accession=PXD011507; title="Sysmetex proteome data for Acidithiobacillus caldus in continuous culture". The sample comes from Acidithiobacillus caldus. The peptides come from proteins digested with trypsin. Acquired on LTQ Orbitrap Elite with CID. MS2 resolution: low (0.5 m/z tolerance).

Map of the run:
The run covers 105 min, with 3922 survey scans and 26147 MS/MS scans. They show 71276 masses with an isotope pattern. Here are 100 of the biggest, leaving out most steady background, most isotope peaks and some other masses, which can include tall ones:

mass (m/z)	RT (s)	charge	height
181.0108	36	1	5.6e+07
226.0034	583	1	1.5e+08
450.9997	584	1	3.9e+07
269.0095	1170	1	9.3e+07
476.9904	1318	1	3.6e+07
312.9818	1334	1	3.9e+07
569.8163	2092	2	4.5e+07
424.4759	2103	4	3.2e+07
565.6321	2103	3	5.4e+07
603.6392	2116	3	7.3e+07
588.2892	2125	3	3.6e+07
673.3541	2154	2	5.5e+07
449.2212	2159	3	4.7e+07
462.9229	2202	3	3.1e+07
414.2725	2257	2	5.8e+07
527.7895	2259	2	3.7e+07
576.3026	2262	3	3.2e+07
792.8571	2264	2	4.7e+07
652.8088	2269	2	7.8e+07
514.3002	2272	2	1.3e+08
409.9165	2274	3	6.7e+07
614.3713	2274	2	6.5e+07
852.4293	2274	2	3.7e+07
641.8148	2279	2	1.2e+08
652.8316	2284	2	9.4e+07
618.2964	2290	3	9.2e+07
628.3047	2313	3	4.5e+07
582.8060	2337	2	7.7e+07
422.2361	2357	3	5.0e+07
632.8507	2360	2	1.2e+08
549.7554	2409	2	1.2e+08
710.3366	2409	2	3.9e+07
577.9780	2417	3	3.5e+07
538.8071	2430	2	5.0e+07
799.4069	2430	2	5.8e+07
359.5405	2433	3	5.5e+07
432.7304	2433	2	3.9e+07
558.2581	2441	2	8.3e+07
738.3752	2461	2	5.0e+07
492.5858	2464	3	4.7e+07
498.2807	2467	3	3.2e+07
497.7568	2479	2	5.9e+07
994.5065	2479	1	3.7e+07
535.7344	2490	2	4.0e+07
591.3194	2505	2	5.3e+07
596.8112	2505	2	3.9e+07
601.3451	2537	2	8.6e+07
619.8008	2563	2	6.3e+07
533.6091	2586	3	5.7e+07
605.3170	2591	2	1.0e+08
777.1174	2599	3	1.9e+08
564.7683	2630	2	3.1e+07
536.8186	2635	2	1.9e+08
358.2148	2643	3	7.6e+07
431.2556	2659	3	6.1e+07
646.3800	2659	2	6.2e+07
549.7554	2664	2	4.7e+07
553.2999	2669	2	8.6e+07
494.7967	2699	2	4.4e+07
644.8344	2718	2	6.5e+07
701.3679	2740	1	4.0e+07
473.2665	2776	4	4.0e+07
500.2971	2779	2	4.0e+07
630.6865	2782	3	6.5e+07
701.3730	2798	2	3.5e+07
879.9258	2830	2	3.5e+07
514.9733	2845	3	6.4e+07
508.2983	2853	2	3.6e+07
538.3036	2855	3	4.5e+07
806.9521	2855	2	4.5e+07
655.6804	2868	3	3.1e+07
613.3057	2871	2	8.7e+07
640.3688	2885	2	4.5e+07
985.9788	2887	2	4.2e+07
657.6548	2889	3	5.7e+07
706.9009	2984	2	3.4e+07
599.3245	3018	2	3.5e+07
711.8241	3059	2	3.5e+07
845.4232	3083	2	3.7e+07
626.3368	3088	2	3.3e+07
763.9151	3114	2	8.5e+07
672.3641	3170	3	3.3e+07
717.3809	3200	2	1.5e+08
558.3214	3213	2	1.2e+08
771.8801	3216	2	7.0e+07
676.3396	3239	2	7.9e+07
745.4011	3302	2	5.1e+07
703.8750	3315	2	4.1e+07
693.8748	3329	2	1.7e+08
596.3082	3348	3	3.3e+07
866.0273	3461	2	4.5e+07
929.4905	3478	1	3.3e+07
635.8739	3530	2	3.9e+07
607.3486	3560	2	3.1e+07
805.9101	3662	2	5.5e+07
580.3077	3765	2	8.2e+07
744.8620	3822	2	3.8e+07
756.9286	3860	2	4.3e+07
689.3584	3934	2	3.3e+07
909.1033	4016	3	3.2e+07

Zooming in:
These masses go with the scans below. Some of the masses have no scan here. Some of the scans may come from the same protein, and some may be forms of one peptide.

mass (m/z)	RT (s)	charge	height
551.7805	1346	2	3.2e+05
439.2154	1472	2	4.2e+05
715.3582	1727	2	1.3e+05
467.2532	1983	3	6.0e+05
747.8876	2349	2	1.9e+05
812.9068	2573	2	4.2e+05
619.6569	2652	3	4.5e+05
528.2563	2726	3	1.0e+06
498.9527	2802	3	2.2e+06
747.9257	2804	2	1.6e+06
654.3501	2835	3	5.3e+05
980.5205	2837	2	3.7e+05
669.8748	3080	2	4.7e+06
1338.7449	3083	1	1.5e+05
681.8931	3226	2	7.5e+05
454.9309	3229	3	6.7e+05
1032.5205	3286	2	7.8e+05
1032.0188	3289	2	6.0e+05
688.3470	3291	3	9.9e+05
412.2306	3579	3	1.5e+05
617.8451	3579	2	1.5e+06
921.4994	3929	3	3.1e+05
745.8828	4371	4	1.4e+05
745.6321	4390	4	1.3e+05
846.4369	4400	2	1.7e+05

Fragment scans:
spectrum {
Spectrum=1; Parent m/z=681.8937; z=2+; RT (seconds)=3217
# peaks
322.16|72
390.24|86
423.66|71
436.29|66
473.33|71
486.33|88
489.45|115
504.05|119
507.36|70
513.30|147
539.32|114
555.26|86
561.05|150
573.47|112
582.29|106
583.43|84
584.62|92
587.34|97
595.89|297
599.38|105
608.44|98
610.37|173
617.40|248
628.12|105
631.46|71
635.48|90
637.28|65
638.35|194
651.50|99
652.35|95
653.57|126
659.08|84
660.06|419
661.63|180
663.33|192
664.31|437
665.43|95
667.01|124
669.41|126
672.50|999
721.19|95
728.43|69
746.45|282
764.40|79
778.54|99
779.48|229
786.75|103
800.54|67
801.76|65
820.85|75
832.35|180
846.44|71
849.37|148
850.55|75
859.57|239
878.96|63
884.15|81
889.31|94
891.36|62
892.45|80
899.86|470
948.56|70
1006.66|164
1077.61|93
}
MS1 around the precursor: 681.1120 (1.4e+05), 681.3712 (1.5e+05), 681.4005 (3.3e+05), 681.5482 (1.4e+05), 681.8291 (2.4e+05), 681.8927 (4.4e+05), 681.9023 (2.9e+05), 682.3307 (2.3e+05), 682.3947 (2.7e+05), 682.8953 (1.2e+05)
Shortlist: {"TALAFLEQVSRK": "firm"}
From: Small ribosomal subunit protein uS2 (rpsB, A0A1E7YJM5)
Interpreted peaks: y3 (390.24), b5-H2O (486.33), y4 (489.45), y8++ (504.05), y9++ (539.32), y10++ (595.89), b6-H2O or y5-H2O (599.38), y5 or b6 (617.40), y11++ (631.46), p-H2O++ (672.50), y6 or b7 (746.45), a8 (846.44), y7 (859.57), y8 (1006.66), y9 (1077.61)

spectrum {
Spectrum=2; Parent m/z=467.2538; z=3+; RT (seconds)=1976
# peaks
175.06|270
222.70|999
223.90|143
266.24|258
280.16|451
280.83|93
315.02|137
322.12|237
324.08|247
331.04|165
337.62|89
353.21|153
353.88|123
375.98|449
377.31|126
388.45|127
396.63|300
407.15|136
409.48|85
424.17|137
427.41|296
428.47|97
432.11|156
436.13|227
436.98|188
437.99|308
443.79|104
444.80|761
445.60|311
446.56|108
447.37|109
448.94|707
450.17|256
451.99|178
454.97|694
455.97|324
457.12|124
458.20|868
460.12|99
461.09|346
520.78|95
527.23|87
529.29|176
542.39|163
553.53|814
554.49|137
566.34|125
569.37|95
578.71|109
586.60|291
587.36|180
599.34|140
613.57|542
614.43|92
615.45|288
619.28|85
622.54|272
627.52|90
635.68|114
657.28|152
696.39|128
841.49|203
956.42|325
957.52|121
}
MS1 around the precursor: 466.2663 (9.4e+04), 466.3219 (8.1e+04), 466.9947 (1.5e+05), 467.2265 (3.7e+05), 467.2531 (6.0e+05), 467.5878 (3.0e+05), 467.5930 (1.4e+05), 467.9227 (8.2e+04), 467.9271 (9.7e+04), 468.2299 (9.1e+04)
Shortlist: {"ARDQAALDDLRR": "firm"}
From: Co-chaperone protein HscB homolog (hscB, A0A1E7YX86)
Interpreted peaks: y1 (175.06), y3++ (222.70), y3-NH3 (427.41), y3-NH3 13C (428.47), y9++ (529.29), b5 (542.39), b11++ (613.57), b8 (841.49), b9 (956.42), b9 13C (957.52)

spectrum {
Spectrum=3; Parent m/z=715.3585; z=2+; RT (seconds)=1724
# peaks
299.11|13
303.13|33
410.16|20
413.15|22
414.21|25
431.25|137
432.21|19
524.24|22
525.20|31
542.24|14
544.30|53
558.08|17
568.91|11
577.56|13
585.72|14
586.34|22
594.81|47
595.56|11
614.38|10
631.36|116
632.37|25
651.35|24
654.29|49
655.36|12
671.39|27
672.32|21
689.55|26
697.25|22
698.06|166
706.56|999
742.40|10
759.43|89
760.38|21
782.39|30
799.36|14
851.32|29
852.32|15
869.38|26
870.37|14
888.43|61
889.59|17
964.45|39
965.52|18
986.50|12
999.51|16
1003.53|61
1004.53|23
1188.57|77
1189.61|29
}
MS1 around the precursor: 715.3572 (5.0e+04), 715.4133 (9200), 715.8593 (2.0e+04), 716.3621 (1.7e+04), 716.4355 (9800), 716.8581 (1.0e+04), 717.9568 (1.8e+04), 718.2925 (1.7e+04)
Shortlist: {"QIGQDEQSLQQR": "firm"}
From: Co-chaperone protein HscB homolog (hscB, A0A1E7YX86)
Interpreted peaks: y2 (303.13), b4-NH3 (410.16), y3-H2O (413.15), y3-NH3 (414.21), y3 (431.25), y3 13C (432.21), b5-H2O (524.24), b5-NH3 (525.20), y4 (544.30), y10++ (594.81), y5 (631.36), y5 13C (632.37), y11++ (651.35), b6-NH3 (654.29), b6-NH3 13C (655.36), b6 (671.39), p-H2O++ (706.56), y6 (759.43), y6 13C (760.38), b7-NH3 (782.39), b7 (799.36), b8-NH3 (869.38), y7 (888.43), y7 13C (889.59), b9 (999.51), y8 (1003.53), y8 13C (1004.53), y10 (1188.57), y10 13C (1189.61)

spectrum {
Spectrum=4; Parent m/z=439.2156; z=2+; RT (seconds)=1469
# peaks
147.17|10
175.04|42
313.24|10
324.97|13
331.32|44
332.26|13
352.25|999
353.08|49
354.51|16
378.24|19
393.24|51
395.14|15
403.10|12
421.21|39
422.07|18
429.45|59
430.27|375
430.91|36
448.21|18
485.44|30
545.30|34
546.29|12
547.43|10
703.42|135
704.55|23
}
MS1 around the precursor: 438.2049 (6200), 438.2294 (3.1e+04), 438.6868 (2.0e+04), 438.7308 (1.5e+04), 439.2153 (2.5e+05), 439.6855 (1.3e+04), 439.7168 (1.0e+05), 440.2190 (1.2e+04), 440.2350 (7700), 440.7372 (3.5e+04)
Shortlist: {"SSPNVSMR": "tentative"}
From: Small ribosomal subunit protein uS2 (rpsB, A0A1E7YJM5), if the peptide is right
Interpreted peaks: y6++ (352.25), y3 (393.24), p-H2O++ (430.27), b5 (485.44), y6 or b7 (703.42)

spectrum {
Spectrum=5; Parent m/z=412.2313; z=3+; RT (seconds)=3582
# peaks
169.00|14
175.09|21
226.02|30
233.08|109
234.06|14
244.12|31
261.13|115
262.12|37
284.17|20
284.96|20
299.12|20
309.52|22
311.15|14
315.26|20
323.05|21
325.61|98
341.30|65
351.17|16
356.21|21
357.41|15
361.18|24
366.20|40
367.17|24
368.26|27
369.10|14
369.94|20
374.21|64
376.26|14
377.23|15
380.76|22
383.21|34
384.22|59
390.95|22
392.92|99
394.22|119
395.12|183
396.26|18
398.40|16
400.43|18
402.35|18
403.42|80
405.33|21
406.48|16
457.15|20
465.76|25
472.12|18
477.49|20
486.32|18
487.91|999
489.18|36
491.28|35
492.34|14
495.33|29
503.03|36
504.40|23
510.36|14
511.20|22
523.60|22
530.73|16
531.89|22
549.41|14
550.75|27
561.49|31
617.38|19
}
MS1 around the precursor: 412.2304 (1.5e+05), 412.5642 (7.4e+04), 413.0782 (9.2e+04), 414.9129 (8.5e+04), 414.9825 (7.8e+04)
Shortlist: {"TALAFLEQVSR": "good"}
From: Small ribosomal subunit protein uS2 (rpsB, A0A1E7YJM5)
Interpreted peaks: y1 (175.09), y3 (361.18), y6++ (366.20), y4 (489.18), b5 (504.40)

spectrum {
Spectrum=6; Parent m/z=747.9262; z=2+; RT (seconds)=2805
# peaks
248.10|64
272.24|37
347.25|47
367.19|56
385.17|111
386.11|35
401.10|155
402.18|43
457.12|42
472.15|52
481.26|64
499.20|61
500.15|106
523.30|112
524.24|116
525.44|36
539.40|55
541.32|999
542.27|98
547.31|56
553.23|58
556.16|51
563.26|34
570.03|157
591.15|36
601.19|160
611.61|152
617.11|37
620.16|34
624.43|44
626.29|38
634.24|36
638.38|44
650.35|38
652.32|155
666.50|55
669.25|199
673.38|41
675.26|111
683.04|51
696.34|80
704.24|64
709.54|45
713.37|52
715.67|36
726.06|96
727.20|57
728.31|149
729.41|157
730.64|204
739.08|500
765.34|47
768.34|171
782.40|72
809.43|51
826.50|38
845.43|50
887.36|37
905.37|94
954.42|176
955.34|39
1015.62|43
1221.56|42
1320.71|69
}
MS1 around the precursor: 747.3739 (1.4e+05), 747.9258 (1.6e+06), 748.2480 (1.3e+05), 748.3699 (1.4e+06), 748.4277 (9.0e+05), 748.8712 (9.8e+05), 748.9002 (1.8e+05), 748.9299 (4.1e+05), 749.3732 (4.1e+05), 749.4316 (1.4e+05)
Shortlist: {"INEAAAVLGDPLRR": "good"}
From: Co-chaperone protein HscB homolog (hscB, A0A1E7YX86)
Interpreted peaks: b5-H2O (481.26), b5 (499.20), y4-H2O (523.30), y4-NH3 (524.24), y4-NH3 13C (525.44), y4 (541.32), b6-NH3 (553.23), y11++ (570.03), y5-H2O (638.38), b7-NH3 (652.32), b7 (669.25), y6-NH3 (696.34), y6 (713.37), p-H2O++ (739.08), b8-NH3 (765.34), b8 (782.40), y7-NH3 (809.43), y7 (826.50), b10 (954.42), b10 13C (955.34), b13 (1320.71)

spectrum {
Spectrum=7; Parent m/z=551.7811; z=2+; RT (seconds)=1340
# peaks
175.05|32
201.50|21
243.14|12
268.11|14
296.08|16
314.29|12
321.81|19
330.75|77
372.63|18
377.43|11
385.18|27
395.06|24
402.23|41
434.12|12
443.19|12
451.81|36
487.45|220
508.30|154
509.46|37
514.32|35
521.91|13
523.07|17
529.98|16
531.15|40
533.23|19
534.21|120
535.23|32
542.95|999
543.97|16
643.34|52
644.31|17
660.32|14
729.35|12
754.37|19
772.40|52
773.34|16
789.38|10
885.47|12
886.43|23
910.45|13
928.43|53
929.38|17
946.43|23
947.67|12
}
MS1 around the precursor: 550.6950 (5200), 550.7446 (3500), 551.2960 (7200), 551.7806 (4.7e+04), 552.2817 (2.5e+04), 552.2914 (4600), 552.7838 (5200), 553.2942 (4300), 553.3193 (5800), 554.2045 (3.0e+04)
Shortlist: {"EAIEEEARR": "firm"}
From: Small ribosomal subunit protein uS2 (rpsB, A0A1E7YJM5)
Interpreted peaks: y1 (175.05), y5++ (330.75), y3-NH3 (385.18), y6++ (395.06), y3 (402.23), y7++ (451.81), y8++ (487.45), y4-NH3 (514.32), y4 (531.15), p-H2O++ (542.95), y5-NH3 (643.34), y5-NH3 13C (644.31), b8 (928.43), b8 13C (929.38)

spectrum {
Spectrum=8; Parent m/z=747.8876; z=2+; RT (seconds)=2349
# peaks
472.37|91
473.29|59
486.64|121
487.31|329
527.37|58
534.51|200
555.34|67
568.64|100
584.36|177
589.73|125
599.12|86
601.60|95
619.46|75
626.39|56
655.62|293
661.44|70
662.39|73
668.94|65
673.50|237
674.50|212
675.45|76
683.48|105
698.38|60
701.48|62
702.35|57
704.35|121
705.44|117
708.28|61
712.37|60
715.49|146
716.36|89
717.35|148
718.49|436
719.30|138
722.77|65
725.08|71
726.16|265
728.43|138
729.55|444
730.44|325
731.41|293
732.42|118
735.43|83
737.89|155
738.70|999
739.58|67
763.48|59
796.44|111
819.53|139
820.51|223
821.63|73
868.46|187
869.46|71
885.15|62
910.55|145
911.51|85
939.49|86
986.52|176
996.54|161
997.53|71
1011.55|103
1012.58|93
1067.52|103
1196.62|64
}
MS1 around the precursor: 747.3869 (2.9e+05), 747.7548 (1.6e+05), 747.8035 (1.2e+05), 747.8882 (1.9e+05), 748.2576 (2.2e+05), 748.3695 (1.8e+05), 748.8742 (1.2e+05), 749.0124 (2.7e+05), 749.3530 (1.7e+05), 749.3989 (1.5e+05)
Shortlist: {"ALLEAGAHFGHQSR as its M+1 isotope": "firm"}
From: Small ribosomal subunit protein uS2 (rpsB, A0A1E7YJM5)
Interpreted peaks: y10++ (534.51), b6 (555.34), y5 (584.36), y11++ (599.12), b7 (626.39), y12++ (655.62), y6 (731.41), y6 13C (732.42), a8 (735.43), p-H2O++ (738.70), b8 (763.48), y7 (868.46), y7 13C (869.46), b9 (910.55), b9 13C (911.51), y8 (939.49), y9 (996.54), y9 13C (997.53), y10 (1067.52), y11 (1196.62)

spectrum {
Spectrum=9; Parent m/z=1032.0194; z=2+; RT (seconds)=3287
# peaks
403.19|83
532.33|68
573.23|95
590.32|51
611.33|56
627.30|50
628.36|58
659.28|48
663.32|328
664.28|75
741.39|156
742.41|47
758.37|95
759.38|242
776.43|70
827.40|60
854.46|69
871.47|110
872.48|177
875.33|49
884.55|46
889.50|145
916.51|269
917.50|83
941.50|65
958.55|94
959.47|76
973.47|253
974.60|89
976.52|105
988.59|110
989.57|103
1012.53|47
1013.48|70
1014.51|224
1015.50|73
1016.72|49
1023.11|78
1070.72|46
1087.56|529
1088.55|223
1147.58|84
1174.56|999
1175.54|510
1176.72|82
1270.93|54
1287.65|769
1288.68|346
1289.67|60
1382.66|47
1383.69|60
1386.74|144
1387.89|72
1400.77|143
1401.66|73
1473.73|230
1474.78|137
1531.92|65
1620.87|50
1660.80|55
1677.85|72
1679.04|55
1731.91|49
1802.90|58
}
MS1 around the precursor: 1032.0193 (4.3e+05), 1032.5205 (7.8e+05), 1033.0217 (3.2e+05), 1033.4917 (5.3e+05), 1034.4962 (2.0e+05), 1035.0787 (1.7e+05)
Shortlist: {"LSNAGFSVISGGGPGVMEAANK": "firm"}
From: Cytokinin riboside 5'-monophosphate phosphoribohydrolase (BAE27_13235, A0A1E7YWZ1)
Interpreted peaks: y4 (403.19), y5 (532.33), b6-NH3 (573.23), b6 (590.32), b7-H2O (659.28), y6 (663.32), y6 13C (664.28), b8-H2O (758.37), b8-NH3 (759.38), b8 (776.43), b9-H2O (871.47), b9-NH3 (872.48), b9 (889.50), y9 (916.51), y9 13C (917.50), b10-H2O (958.55), y10 (973.47), y10 13C (974.60), b10 (976.52), y11-H2O (1012.53), y11-NH3 (1013.48), p-H2O++ (1023.11), y12 (1087.56), y12 13C (1088.55), b13 (1147.58), y13 (1174.56), y13 13C (1175.54), y14 (1287.65), y14 13C (1288.68), b16-H2O (1382.66), b16-NH3 (1383.69), y15 (1386.74), y15 13C (1387.89), b16 (1400.77), b16 13C (1401.66), y16 (1473.73), y16 13C (1474.78), b17 (1531.92), y17 (1620.87), y18 (1677.85), y18 13C (1679.04), b20 (1802.90)

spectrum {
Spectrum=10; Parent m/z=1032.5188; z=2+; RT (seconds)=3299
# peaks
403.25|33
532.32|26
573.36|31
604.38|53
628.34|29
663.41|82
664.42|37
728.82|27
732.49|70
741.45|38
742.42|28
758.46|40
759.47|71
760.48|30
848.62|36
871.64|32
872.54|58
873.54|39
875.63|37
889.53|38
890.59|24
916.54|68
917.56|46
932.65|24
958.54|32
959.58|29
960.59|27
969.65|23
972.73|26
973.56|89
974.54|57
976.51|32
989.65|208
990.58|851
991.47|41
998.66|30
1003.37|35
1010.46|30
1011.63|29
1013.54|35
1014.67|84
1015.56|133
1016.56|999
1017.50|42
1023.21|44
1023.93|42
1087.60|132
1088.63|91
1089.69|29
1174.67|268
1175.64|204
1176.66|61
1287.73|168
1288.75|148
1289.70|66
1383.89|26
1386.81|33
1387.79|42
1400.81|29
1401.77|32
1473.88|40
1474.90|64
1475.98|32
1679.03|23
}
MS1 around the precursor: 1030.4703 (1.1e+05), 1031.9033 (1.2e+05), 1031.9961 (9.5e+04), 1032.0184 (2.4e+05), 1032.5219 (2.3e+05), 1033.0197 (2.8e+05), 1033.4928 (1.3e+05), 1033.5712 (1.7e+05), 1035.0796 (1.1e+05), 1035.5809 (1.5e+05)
Shortlist: {"LSNAGFSVISGGGPGVMEAANK as its M+1 isotope": "good"}
From: Cytokinin riboside 5'-monophosphate phosphoribohydrolase (BAE27_13235, A0A1E7YWZ1)
Interpreted peaks: y4 (403.25), y5 (532.32), b6-NH3 (573.36), y6 (663.41), y6 13C (664.42), b8-H2O (758.46), b8-NH3 (759.47), b8-NH3 13C (760.48), b9-H2O (871.64), b9-NH3 (872.54), b9-NH3 13C (873.54), b9 (889.53), b9 13C (890.59), y9 (916.54), y9 13C (917.56), b10-H2O (958.54), y10 (973.56), y10 13C (974.54), b10 (976.51), y11-NH3 (1013.54), b11-H2O (1015.56), b11-NH3 (1016.56), b11-NH3 13C (1017.50), p-H2O++ (1023.21), y12 (1087.60), y12 13C (1088.63), y13 (1174.67), y13 13C (1175.64), y14 (1287.73), y14 13C (1288.75), b16-NH3 (1383.89), y15 (1386.81), b16 (1400.81), y16 (1473.88)

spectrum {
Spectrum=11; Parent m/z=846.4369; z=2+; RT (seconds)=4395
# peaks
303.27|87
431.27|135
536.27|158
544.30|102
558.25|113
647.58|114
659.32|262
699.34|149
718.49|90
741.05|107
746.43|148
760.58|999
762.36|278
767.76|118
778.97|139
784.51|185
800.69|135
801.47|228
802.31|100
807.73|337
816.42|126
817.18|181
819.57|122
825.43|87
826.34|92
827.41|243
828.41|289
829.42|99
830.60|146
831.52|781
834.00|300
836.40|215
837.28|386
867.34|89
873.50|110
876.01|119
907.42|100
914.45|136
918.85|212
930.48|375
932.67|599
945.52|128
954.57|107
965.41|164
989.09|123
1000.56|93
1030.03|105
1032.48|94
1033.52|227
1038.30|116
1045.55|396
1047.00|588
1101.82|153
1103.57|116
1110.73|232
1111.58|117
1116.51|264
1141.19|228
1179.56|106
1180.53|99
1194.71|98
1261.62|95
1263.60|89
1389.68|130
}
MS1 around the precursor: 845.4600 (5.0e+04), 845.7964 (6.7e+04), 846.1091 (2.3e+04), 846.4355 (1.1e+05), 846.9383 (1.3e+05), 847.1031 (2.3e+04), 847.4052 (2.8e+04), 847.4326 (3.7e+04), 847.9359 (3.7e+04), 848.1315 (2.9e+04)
Shortlist: {"SILDFADGLTDLQAGR": "firm"}
From: Poly(A) polymerase I (pcnB, A0A1E7YKA3)
Interpreted peaks: y3 (303.27), y4 (431.27), y5 (544.30), b5-H2O (558.25), y6 (659.32), y14++ (746.43), y7 (760.58), b7 (762.36), b8-H2O (801.47), b8-H2O 13C (802.31), p-H2O++ (837.28), y8 (873.50), b9-H2O (914.45), y9 (930.48), b10 (1033.52), y10 (1045.55), y11 (1116.51), b12 (1261.62), y12 (1263.60), b13 (1389.68)

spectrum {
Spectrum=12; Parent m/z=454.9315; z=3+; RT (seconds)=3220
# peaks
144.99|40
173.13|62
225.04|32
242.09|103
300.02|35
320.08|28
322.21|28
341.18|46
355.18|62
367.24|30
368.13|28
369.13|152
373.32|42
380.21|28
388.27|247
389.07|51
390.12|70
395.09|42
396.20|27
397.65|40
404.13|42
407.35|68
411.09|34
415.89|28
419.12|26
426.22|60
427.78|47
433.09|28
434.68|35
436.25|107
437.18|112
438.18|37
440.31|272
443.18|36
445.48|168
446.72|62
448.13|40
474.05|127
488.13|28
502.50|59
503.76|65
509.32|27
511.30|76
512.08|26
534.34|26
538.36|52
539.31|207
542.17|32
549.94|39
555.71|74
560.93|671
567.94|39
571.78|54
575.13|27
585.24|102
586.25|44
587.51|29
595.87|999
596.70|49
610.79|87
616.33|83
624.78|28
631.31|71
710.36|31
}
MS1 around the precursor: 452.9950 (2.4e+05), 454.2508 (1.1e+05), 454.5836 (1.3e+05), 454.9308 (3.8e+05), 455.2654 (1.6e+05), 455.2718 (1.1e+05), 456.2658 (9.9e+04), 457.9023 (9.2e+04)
Shortlist: {"TALAFLEQVSRK": "firm"}
From: Small ribosomal subunit protein uS2 (rpsB, A0A1E7YJM5)
Interpreted peaks: b2 (173.13), y9++ (539.31), y10++ (595.87)

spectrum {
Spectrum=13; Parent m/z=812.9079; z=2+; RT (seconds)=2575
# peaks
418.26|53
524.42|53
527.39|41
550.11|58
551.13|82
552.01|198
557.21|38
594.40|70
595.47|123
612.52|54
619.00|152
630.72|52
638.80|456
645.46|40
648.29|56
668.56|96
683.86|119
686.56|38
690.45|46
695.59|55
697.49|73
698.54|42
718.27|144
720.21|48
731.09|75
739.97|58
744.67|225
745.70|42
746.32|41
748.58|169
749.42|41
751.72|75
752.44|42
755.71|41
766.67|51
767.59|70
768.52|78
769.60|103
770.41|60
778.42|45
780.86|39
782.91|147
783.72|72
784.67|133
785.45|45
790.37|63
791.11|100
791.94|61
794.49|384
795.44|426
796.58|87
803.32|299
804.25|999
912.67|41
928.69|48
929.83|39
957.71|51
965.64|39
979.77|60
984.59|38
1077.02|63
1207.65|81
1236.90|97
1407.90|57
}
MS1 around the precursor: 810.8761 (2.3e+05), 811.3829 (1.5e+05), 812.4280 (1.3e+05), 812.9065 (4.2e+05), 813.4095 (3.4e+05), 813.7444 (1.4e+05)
Shortlist: {"QMEYREQLESIAK": "tentative"}
From: Co-chaperone protein HscB homolog (hscB, A0A1E7YX86), if the peptide is right
Interpreted peaks: y4 (418.26), a4 (524.42), b4 (552.01), y10++ (619.00), b5-H2O (690.45), p-H2O++ (804.25), b7 (965.64), b9 (1207.65), y10 (1236.90), b11 (1407.90)

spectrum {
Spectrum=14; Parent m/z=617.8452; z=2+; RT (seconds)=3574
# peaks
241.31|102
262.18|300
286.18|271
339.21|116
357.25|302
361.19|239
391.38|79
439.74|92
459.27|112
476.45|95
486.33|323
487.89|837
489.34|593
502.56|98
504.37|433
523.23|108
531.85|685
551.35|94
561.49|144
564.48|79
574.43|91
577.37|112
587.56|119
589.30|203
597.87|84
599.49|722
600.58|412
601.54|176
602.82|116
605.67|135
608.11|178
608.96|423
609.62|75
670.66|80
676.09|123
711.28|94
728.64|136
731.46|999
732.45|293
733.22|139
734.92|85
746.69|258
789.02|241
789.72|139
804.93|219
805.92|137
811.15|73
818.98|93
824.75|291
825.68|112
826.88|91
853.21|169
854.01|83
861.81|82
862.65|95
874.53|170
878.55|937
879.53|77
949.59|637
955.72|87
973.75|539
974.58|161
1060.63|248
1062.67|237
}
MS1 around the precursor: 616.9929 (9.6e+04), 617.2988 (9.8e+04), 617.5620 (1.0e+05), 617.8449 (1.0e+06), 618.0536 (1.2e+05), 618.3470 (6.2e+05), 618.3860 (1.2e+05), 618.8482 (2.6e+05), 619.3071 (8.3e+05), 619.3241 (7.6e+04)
Same neutral mass as scan 5, in a different charge state and at about the same time. The peaks in common include scan 5's b5, y3 and y4.
Shortlist: {"TALAFLEQVSR": "firm"}
From: Small ribosomal subunit protein uS2 (rpsB, A0A1E7YJM5)
Interpreted peaks: y2 (262.18), b3 (286.18), b4-H2O (339.21), b4 (357.25), y3 (361.19), b5-H2O (486.33), y4 (489.34), b5 (504.37), y9++ (531.85), b6-H2O (599.49), p-H2O++ (608.96), p-NH3++ (609.62), y6 (731.46), y6 13C (732.45), b8 (874.53), y7 (878.55), y7 13C (879.53), y8 (949.59), b10 (1060.63), y9 (1062.67)

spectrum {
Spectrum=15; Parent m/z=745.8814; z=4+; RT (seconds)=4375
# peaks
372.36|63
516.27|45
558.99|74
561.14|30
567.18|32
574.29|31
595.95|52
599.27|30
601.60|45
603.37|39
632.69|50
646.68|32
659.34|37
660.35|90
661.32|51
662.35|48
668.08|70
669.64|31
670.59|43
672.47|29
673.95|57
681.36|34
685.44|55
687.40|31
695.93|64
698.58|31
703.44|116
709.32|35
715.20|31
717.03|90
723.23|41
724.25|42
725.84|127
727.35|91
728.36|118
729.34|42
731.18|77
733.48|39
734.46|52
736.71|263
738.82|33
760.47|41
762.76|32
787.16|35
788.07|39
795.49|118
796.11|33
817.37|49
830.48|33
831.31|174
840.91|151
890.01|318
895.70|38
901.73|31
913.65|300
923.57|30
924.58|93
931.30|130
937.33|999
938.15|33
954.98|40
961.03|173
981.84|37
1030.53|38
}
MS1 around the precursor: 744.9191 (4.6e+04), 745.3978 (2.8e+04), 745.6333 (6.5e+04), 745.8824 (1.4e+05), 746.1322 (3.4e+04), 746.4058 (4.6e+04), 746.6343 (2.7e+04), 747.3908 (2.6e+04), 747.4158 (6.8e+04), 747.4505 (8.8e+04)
Shortlist: {"VAAAFAREDSDGEALAAALQEWQYLRK as its M+1 isotope": "good"}
From: Co-chaperone protein HscB homolog (hscB, A0A1E7YX86)
Interpreted peaks: b13++ (660.35), b7 (687.40), y11++ (703.44), y13++ (795.49), y14++ (831.31), y22+++ (840.91), y23+++ (890.01), y24+++ (913.65), b9 or y25-H2O+++ (931.30), y25+++ (937.33), y26+++ (961.03)

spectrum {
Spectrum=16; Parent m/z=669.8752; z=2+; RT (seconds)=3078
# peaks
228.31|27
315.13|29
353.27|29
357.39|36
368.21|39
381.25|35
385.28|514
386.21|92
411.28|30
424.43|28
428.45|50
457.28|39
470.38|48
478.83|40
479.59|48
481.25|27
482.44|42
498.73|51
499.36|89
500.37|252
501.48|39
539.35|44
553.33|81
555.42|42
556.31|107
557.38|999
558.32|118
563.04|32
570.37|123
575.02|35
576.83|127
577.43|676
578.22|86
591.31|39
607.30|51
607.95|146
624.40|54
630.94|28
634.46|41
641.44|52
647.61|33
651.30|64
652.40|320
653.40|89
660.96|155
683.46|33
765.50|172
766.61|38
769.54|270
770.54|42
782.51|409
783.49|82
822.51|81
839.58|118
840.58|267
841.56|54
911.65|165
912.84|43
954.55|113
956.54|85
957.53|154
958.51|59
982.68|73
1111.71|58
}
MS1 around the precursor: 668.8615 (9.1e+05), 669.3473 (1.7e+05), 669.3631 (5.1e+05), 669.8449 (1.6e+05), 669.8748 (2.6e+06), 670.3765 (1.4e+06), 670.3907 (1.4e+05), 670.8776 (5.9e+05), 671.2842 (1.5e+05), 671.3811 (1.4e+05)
Against scan 6, this peptide measures about 156.10 Da lighter. Shared peaks include that scan's b5, b8 and b10. Shifted by that mass: that scan's y4 to 385.28 (y3 here), y6 to 557.38 (y5 here).
Shortlist: {"INEAAAVLGDPLR": "firm"}
From: Co-chaperone protein HscB homolog (hscB, A0A1E7YX86)
Interpreted peaks: b2 (228.31), b3 (357.39), y3-NH3 (368.21), y3 (385.28), y3 13C (386.21), b4-NH3 (411.28), b5-H2O (481.25), b5 (499.36), y4 (500.37), y4 13C (501.48), y5-H2O (539.35), b6-NH3 (553.33), y11++ (556.31), y5 (557.38), y5 13C (558.32), b6 (570.37), a7 (641.44), b7-NH3 (652.40), p-H2O++ (660.96), b8-NH3 (765.50), b8-NH3 13C (766.61), y7 (769.54), y7 13C (770.54), b8 (782.51), b8 13C (783.49), b9-NH3 or y8-H2O (822.51), b9 (839.58), y8 (840.58), y8 13C (841.56), y9 (911.65), y9 13C (912.84), b10 (954.55), y10 (982.68), y11 (1111.71)

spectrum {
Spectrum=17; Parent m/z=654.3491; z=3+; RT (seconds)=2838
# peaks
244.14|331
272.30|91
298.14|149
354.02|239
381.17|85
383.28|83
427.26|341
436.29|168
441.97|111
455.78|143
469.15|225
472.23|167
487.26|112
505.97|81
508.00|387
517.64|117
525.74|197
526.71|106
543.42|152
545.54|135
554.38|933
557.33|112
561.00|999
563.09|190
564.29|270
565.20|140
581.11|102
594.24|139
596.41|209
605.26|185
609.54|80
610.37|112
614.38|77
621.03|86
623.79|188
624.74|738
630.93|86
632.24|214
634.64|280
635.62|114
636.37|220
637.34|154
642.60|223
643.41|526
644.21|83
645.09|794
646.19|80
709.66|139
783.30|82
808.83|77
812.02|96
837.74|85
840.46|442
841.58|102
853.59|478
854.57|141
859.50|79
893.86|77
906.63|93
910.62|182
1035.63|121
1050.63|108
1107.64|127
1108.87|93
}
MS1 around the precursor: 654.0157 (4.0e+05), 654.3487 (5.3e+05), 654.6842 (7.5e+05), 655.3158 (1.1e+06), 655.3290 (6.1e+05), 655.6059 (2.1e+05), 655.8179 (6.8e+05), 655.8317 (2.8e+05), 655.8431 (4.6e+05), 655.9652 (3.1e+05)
Shortlist: {"REDAAPEAPLGPLPSNGLR as its M+1 isotope": "firm"}
From: Poly(A) polymerase I (pcnB, A0A1E7YKA3)
Interpreted peaks: b5++ (272.30), b3-H2O (383.28), y8++ (427.26), y9++ (455.78), b4 (472.23), b10++ (525.74), b5 (543.42), b11++ (554.38), y11++ (561.00), y12++ (596.41), y6 (643.41), y14++ (709.66), b16++ (808.83), b8 (840.46), b8 13C (841.58), y8 (853.59), y8 13C (854.57), y9 (910.62), b10 (1050.63), b11 (1107.64)

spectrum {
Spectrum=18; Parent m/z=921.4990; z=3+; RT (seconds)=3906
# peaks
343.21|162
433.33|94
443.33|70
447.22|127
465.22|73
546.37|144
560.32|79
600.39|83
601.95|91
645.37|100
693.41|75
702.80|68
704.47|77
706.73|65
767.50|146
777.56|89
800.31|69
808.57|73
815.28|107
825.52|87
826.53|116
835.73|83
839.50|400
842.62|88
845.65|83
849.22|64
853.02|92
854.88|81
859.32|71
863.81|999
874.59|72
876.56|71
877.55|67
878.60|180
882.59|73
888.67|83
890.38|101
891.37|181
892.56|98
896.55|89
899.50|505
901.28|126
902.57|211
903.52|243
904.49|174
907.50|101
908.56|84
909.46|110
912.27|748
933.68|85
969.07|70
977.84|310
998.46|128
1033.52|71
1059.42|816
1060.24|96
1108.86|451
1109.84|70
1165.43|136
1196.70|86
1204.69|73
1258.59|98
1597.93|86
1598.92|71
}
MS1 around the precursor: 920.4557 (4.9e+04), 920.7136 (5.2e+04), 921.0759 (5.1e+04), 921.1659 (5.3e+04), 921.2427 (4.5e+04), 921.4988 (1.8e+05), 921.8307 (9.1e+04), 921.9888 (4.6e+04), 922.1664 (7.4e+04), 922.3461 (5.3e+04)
Shortlist: no peptide assigned

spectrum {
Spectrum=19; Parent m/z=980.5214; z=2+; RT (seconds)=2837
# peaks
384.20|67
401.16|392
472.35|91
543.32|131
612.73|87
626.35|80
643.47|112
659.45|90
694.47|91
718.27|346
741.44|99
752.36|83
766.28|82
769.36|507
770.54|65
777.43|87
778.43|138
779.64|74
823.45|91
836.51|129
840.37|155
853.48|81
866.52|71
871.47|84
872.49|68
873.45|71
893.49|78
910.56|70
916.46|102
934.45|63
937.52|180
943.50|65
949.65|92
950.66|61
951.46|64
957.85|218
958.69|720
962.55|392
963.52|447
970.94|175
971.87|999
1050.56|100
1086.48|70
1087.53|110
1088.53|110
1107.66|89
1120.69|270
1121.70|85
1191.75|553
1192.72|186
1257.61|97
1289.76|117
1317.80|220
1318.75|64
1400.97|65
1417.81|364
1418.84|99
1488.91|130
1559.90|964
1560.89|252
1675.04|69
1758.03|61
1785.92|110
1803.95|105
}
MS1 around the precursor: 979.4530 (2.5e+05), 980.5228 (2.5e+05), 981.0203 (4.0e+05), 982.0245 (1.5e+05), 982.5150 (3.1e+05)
Shortlist: {"REDAAPEAPLGPLPSNGLR": "firm"}
From: Poly(A) polymerase I (pcnB, A0A1E7YKA3)
Interpreted peaks: b3-NH3 (384.20), b3 (401.16), b4 (472.35), b5 (543.32), y6-NH3 (626.35), y6 (643.47), b13++ (659.45), a7 (741.44), b7-NH3 (752.36), b7 (769.36), b7 13C (770.54), b8-NH3 (823.45), y8-NH3 (836.51), b8 (840.37), y8 (853.48), y9 (910.56), b9 (937.52), p-H2O++ (971.87), b10 (1050.56), b11 (1107.66), y11 (1120.69), y11 13C (1121.70), y12 (1191.75), y12 13C (1192.72), a13 (1289.76), b13 (1317.80), b13 13C (1318.75), y14 (1417.81), y14 13C (1418.84), y15 (1488.91), y16 (1559.90), y16 13C (1560.89), y17 (1675.04), a18 (1758.03), b18 (1785.92), y18 (1803.95)

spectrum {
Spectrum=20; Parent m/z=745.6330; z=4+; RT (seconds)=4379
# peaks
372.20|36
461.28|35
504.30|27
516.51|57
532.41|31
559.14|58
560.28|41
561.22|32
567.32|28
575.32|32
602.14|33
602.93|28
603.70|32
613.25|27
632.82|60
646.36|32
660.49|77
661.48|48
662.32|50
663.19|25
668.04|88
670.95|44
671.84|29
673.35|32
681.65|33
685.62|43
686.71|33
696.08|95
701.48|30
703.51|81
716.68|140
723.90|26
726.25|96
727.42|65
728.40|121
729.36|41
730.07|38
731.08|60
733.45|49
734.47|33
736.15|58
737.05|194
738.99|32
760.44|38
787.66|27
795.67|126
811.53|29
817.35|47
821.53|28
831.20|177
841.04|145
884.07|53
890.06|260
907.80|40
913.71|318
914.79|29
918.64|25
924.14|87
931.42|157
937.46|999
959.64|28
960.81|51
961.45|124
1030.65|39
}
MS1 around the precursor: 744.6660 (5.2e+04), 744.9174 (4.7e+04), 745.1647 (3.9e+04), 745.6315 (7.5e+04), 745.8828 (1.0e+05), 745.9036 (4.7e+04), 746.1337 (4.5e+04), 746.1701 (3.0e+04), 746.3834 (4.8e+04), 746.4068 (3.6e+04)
Shortlist: {"VAAAFAREDSDGEALAAALQEWQYLRK": "firm"}
From: Co-chaperone protein HscB homolog (hscB, A0A1E7YX86)
Interpreted peaks: y10++ (668.04), b14++ (696.08), y11++ (703.51), y13++ (795.67), y14++ (831.20), y22+++ (841.04), y23+++ (890.06), y24+++ (913.71), y16++ (924.14), b9 (931.42), y25+++ (937.46)

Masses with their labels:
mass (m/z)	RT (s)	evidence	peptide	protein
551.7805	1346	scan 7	EAIEEEARR	rpsB
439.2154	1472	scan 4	SSPNVSMR (only a guess)	rpsB, if the peptide is right
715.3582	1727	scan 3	QIGQDEQSLQQR	hscB
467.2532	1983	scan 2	ARDQAALDDLRR	hscB
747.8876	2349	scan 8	ALLEAGAHFGHQSR as its M+1 isotope	rpsB
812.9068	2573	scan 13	QMEYREQLESIAK (only a guess)	hscB, if the peptide is right
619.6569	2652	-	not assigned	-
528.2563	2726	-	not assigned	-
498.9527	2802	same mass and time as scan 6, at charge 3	INEAAAVLGDPLRR	hscB
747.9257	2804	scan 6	INEAAAVLGDPLRR	hscB
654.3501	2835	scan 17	REDAAPEAPLGPLPSNGLR as its M+1 isotope	pcnB
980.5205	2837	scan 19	REDAAPEAPLGPLPSNGLR	pcnB
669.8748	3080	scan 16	INEAAAVLGDPLR	hscB
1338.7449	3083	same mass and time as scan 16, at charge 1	INEAAAVLGDPLR	hscB
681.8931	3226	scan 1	TALAFLEQVSRK	rpsB
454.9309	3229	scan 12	TALAFLEQVSRK	rpsB
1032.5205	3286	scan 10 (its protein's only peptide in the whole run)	LSNAGFSVISGGGPGVMEAANK as its M+1 isotope	Cytokinin riboside 5'-monophosphate phosphoribohydrolase (A0A1E7YWZ1) (rests on one peptide)
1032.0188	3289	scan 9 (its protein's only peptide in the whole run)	LSNAGFSVISGGGPGVMEAANK	Cytokinin riboside 5'-monophosphate phosphoribohydrolase (A0A1E7YWZ1) (rests on one peptide)
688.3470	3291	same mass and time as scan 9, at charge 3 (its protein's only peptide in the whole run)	LSNAGFSVISGGGPGVMEAANK	Cytokinin riboside 5'-monophosphate phosphoribohydrolase (A0A1E7YWZ1) (rests on one peptide)
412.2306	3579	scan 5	TALAFLEQVSR	rpsB
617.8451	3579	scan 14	TALAFLEQVSR	rpsB
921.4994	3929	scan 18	not assigned	-
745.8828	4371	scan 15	VAAAFAREDSDGEALAAALQEWQYLRK as its M+1 isotope	hscB
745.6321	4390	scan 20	VAAAFAREDSDGEALAAALQEWQYLRK	hscB
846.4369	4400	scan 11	SILDFADGLTDLQAGR	pcnB

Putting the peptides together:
- Scans 1, 5, 7, 8, 12 and 14: 4 peptides of Small ribosomal subunit protein uS2 (rpsB, A0A1E7YJM5). These scans cover residues 10-23, 54-65 and 80-88 of its 251 residues. Scan 4 may belong here too.
- Scans 2, 3, 6, 15, 16 and 20: 5 peptides of Co-chaperone protein HscB homolog (hscB, A0A1E7YX86). These scans cover residues 69-82 and 125-175 of its 190 residues. Scan 13 may belong here too.
- Scans 11, 17 and 19: 2 peptides of Poly(A) polymerase I (pcnB, A0A1E7YKA3). These scans cover residues 182-197 and 451-469 of its 499 residues.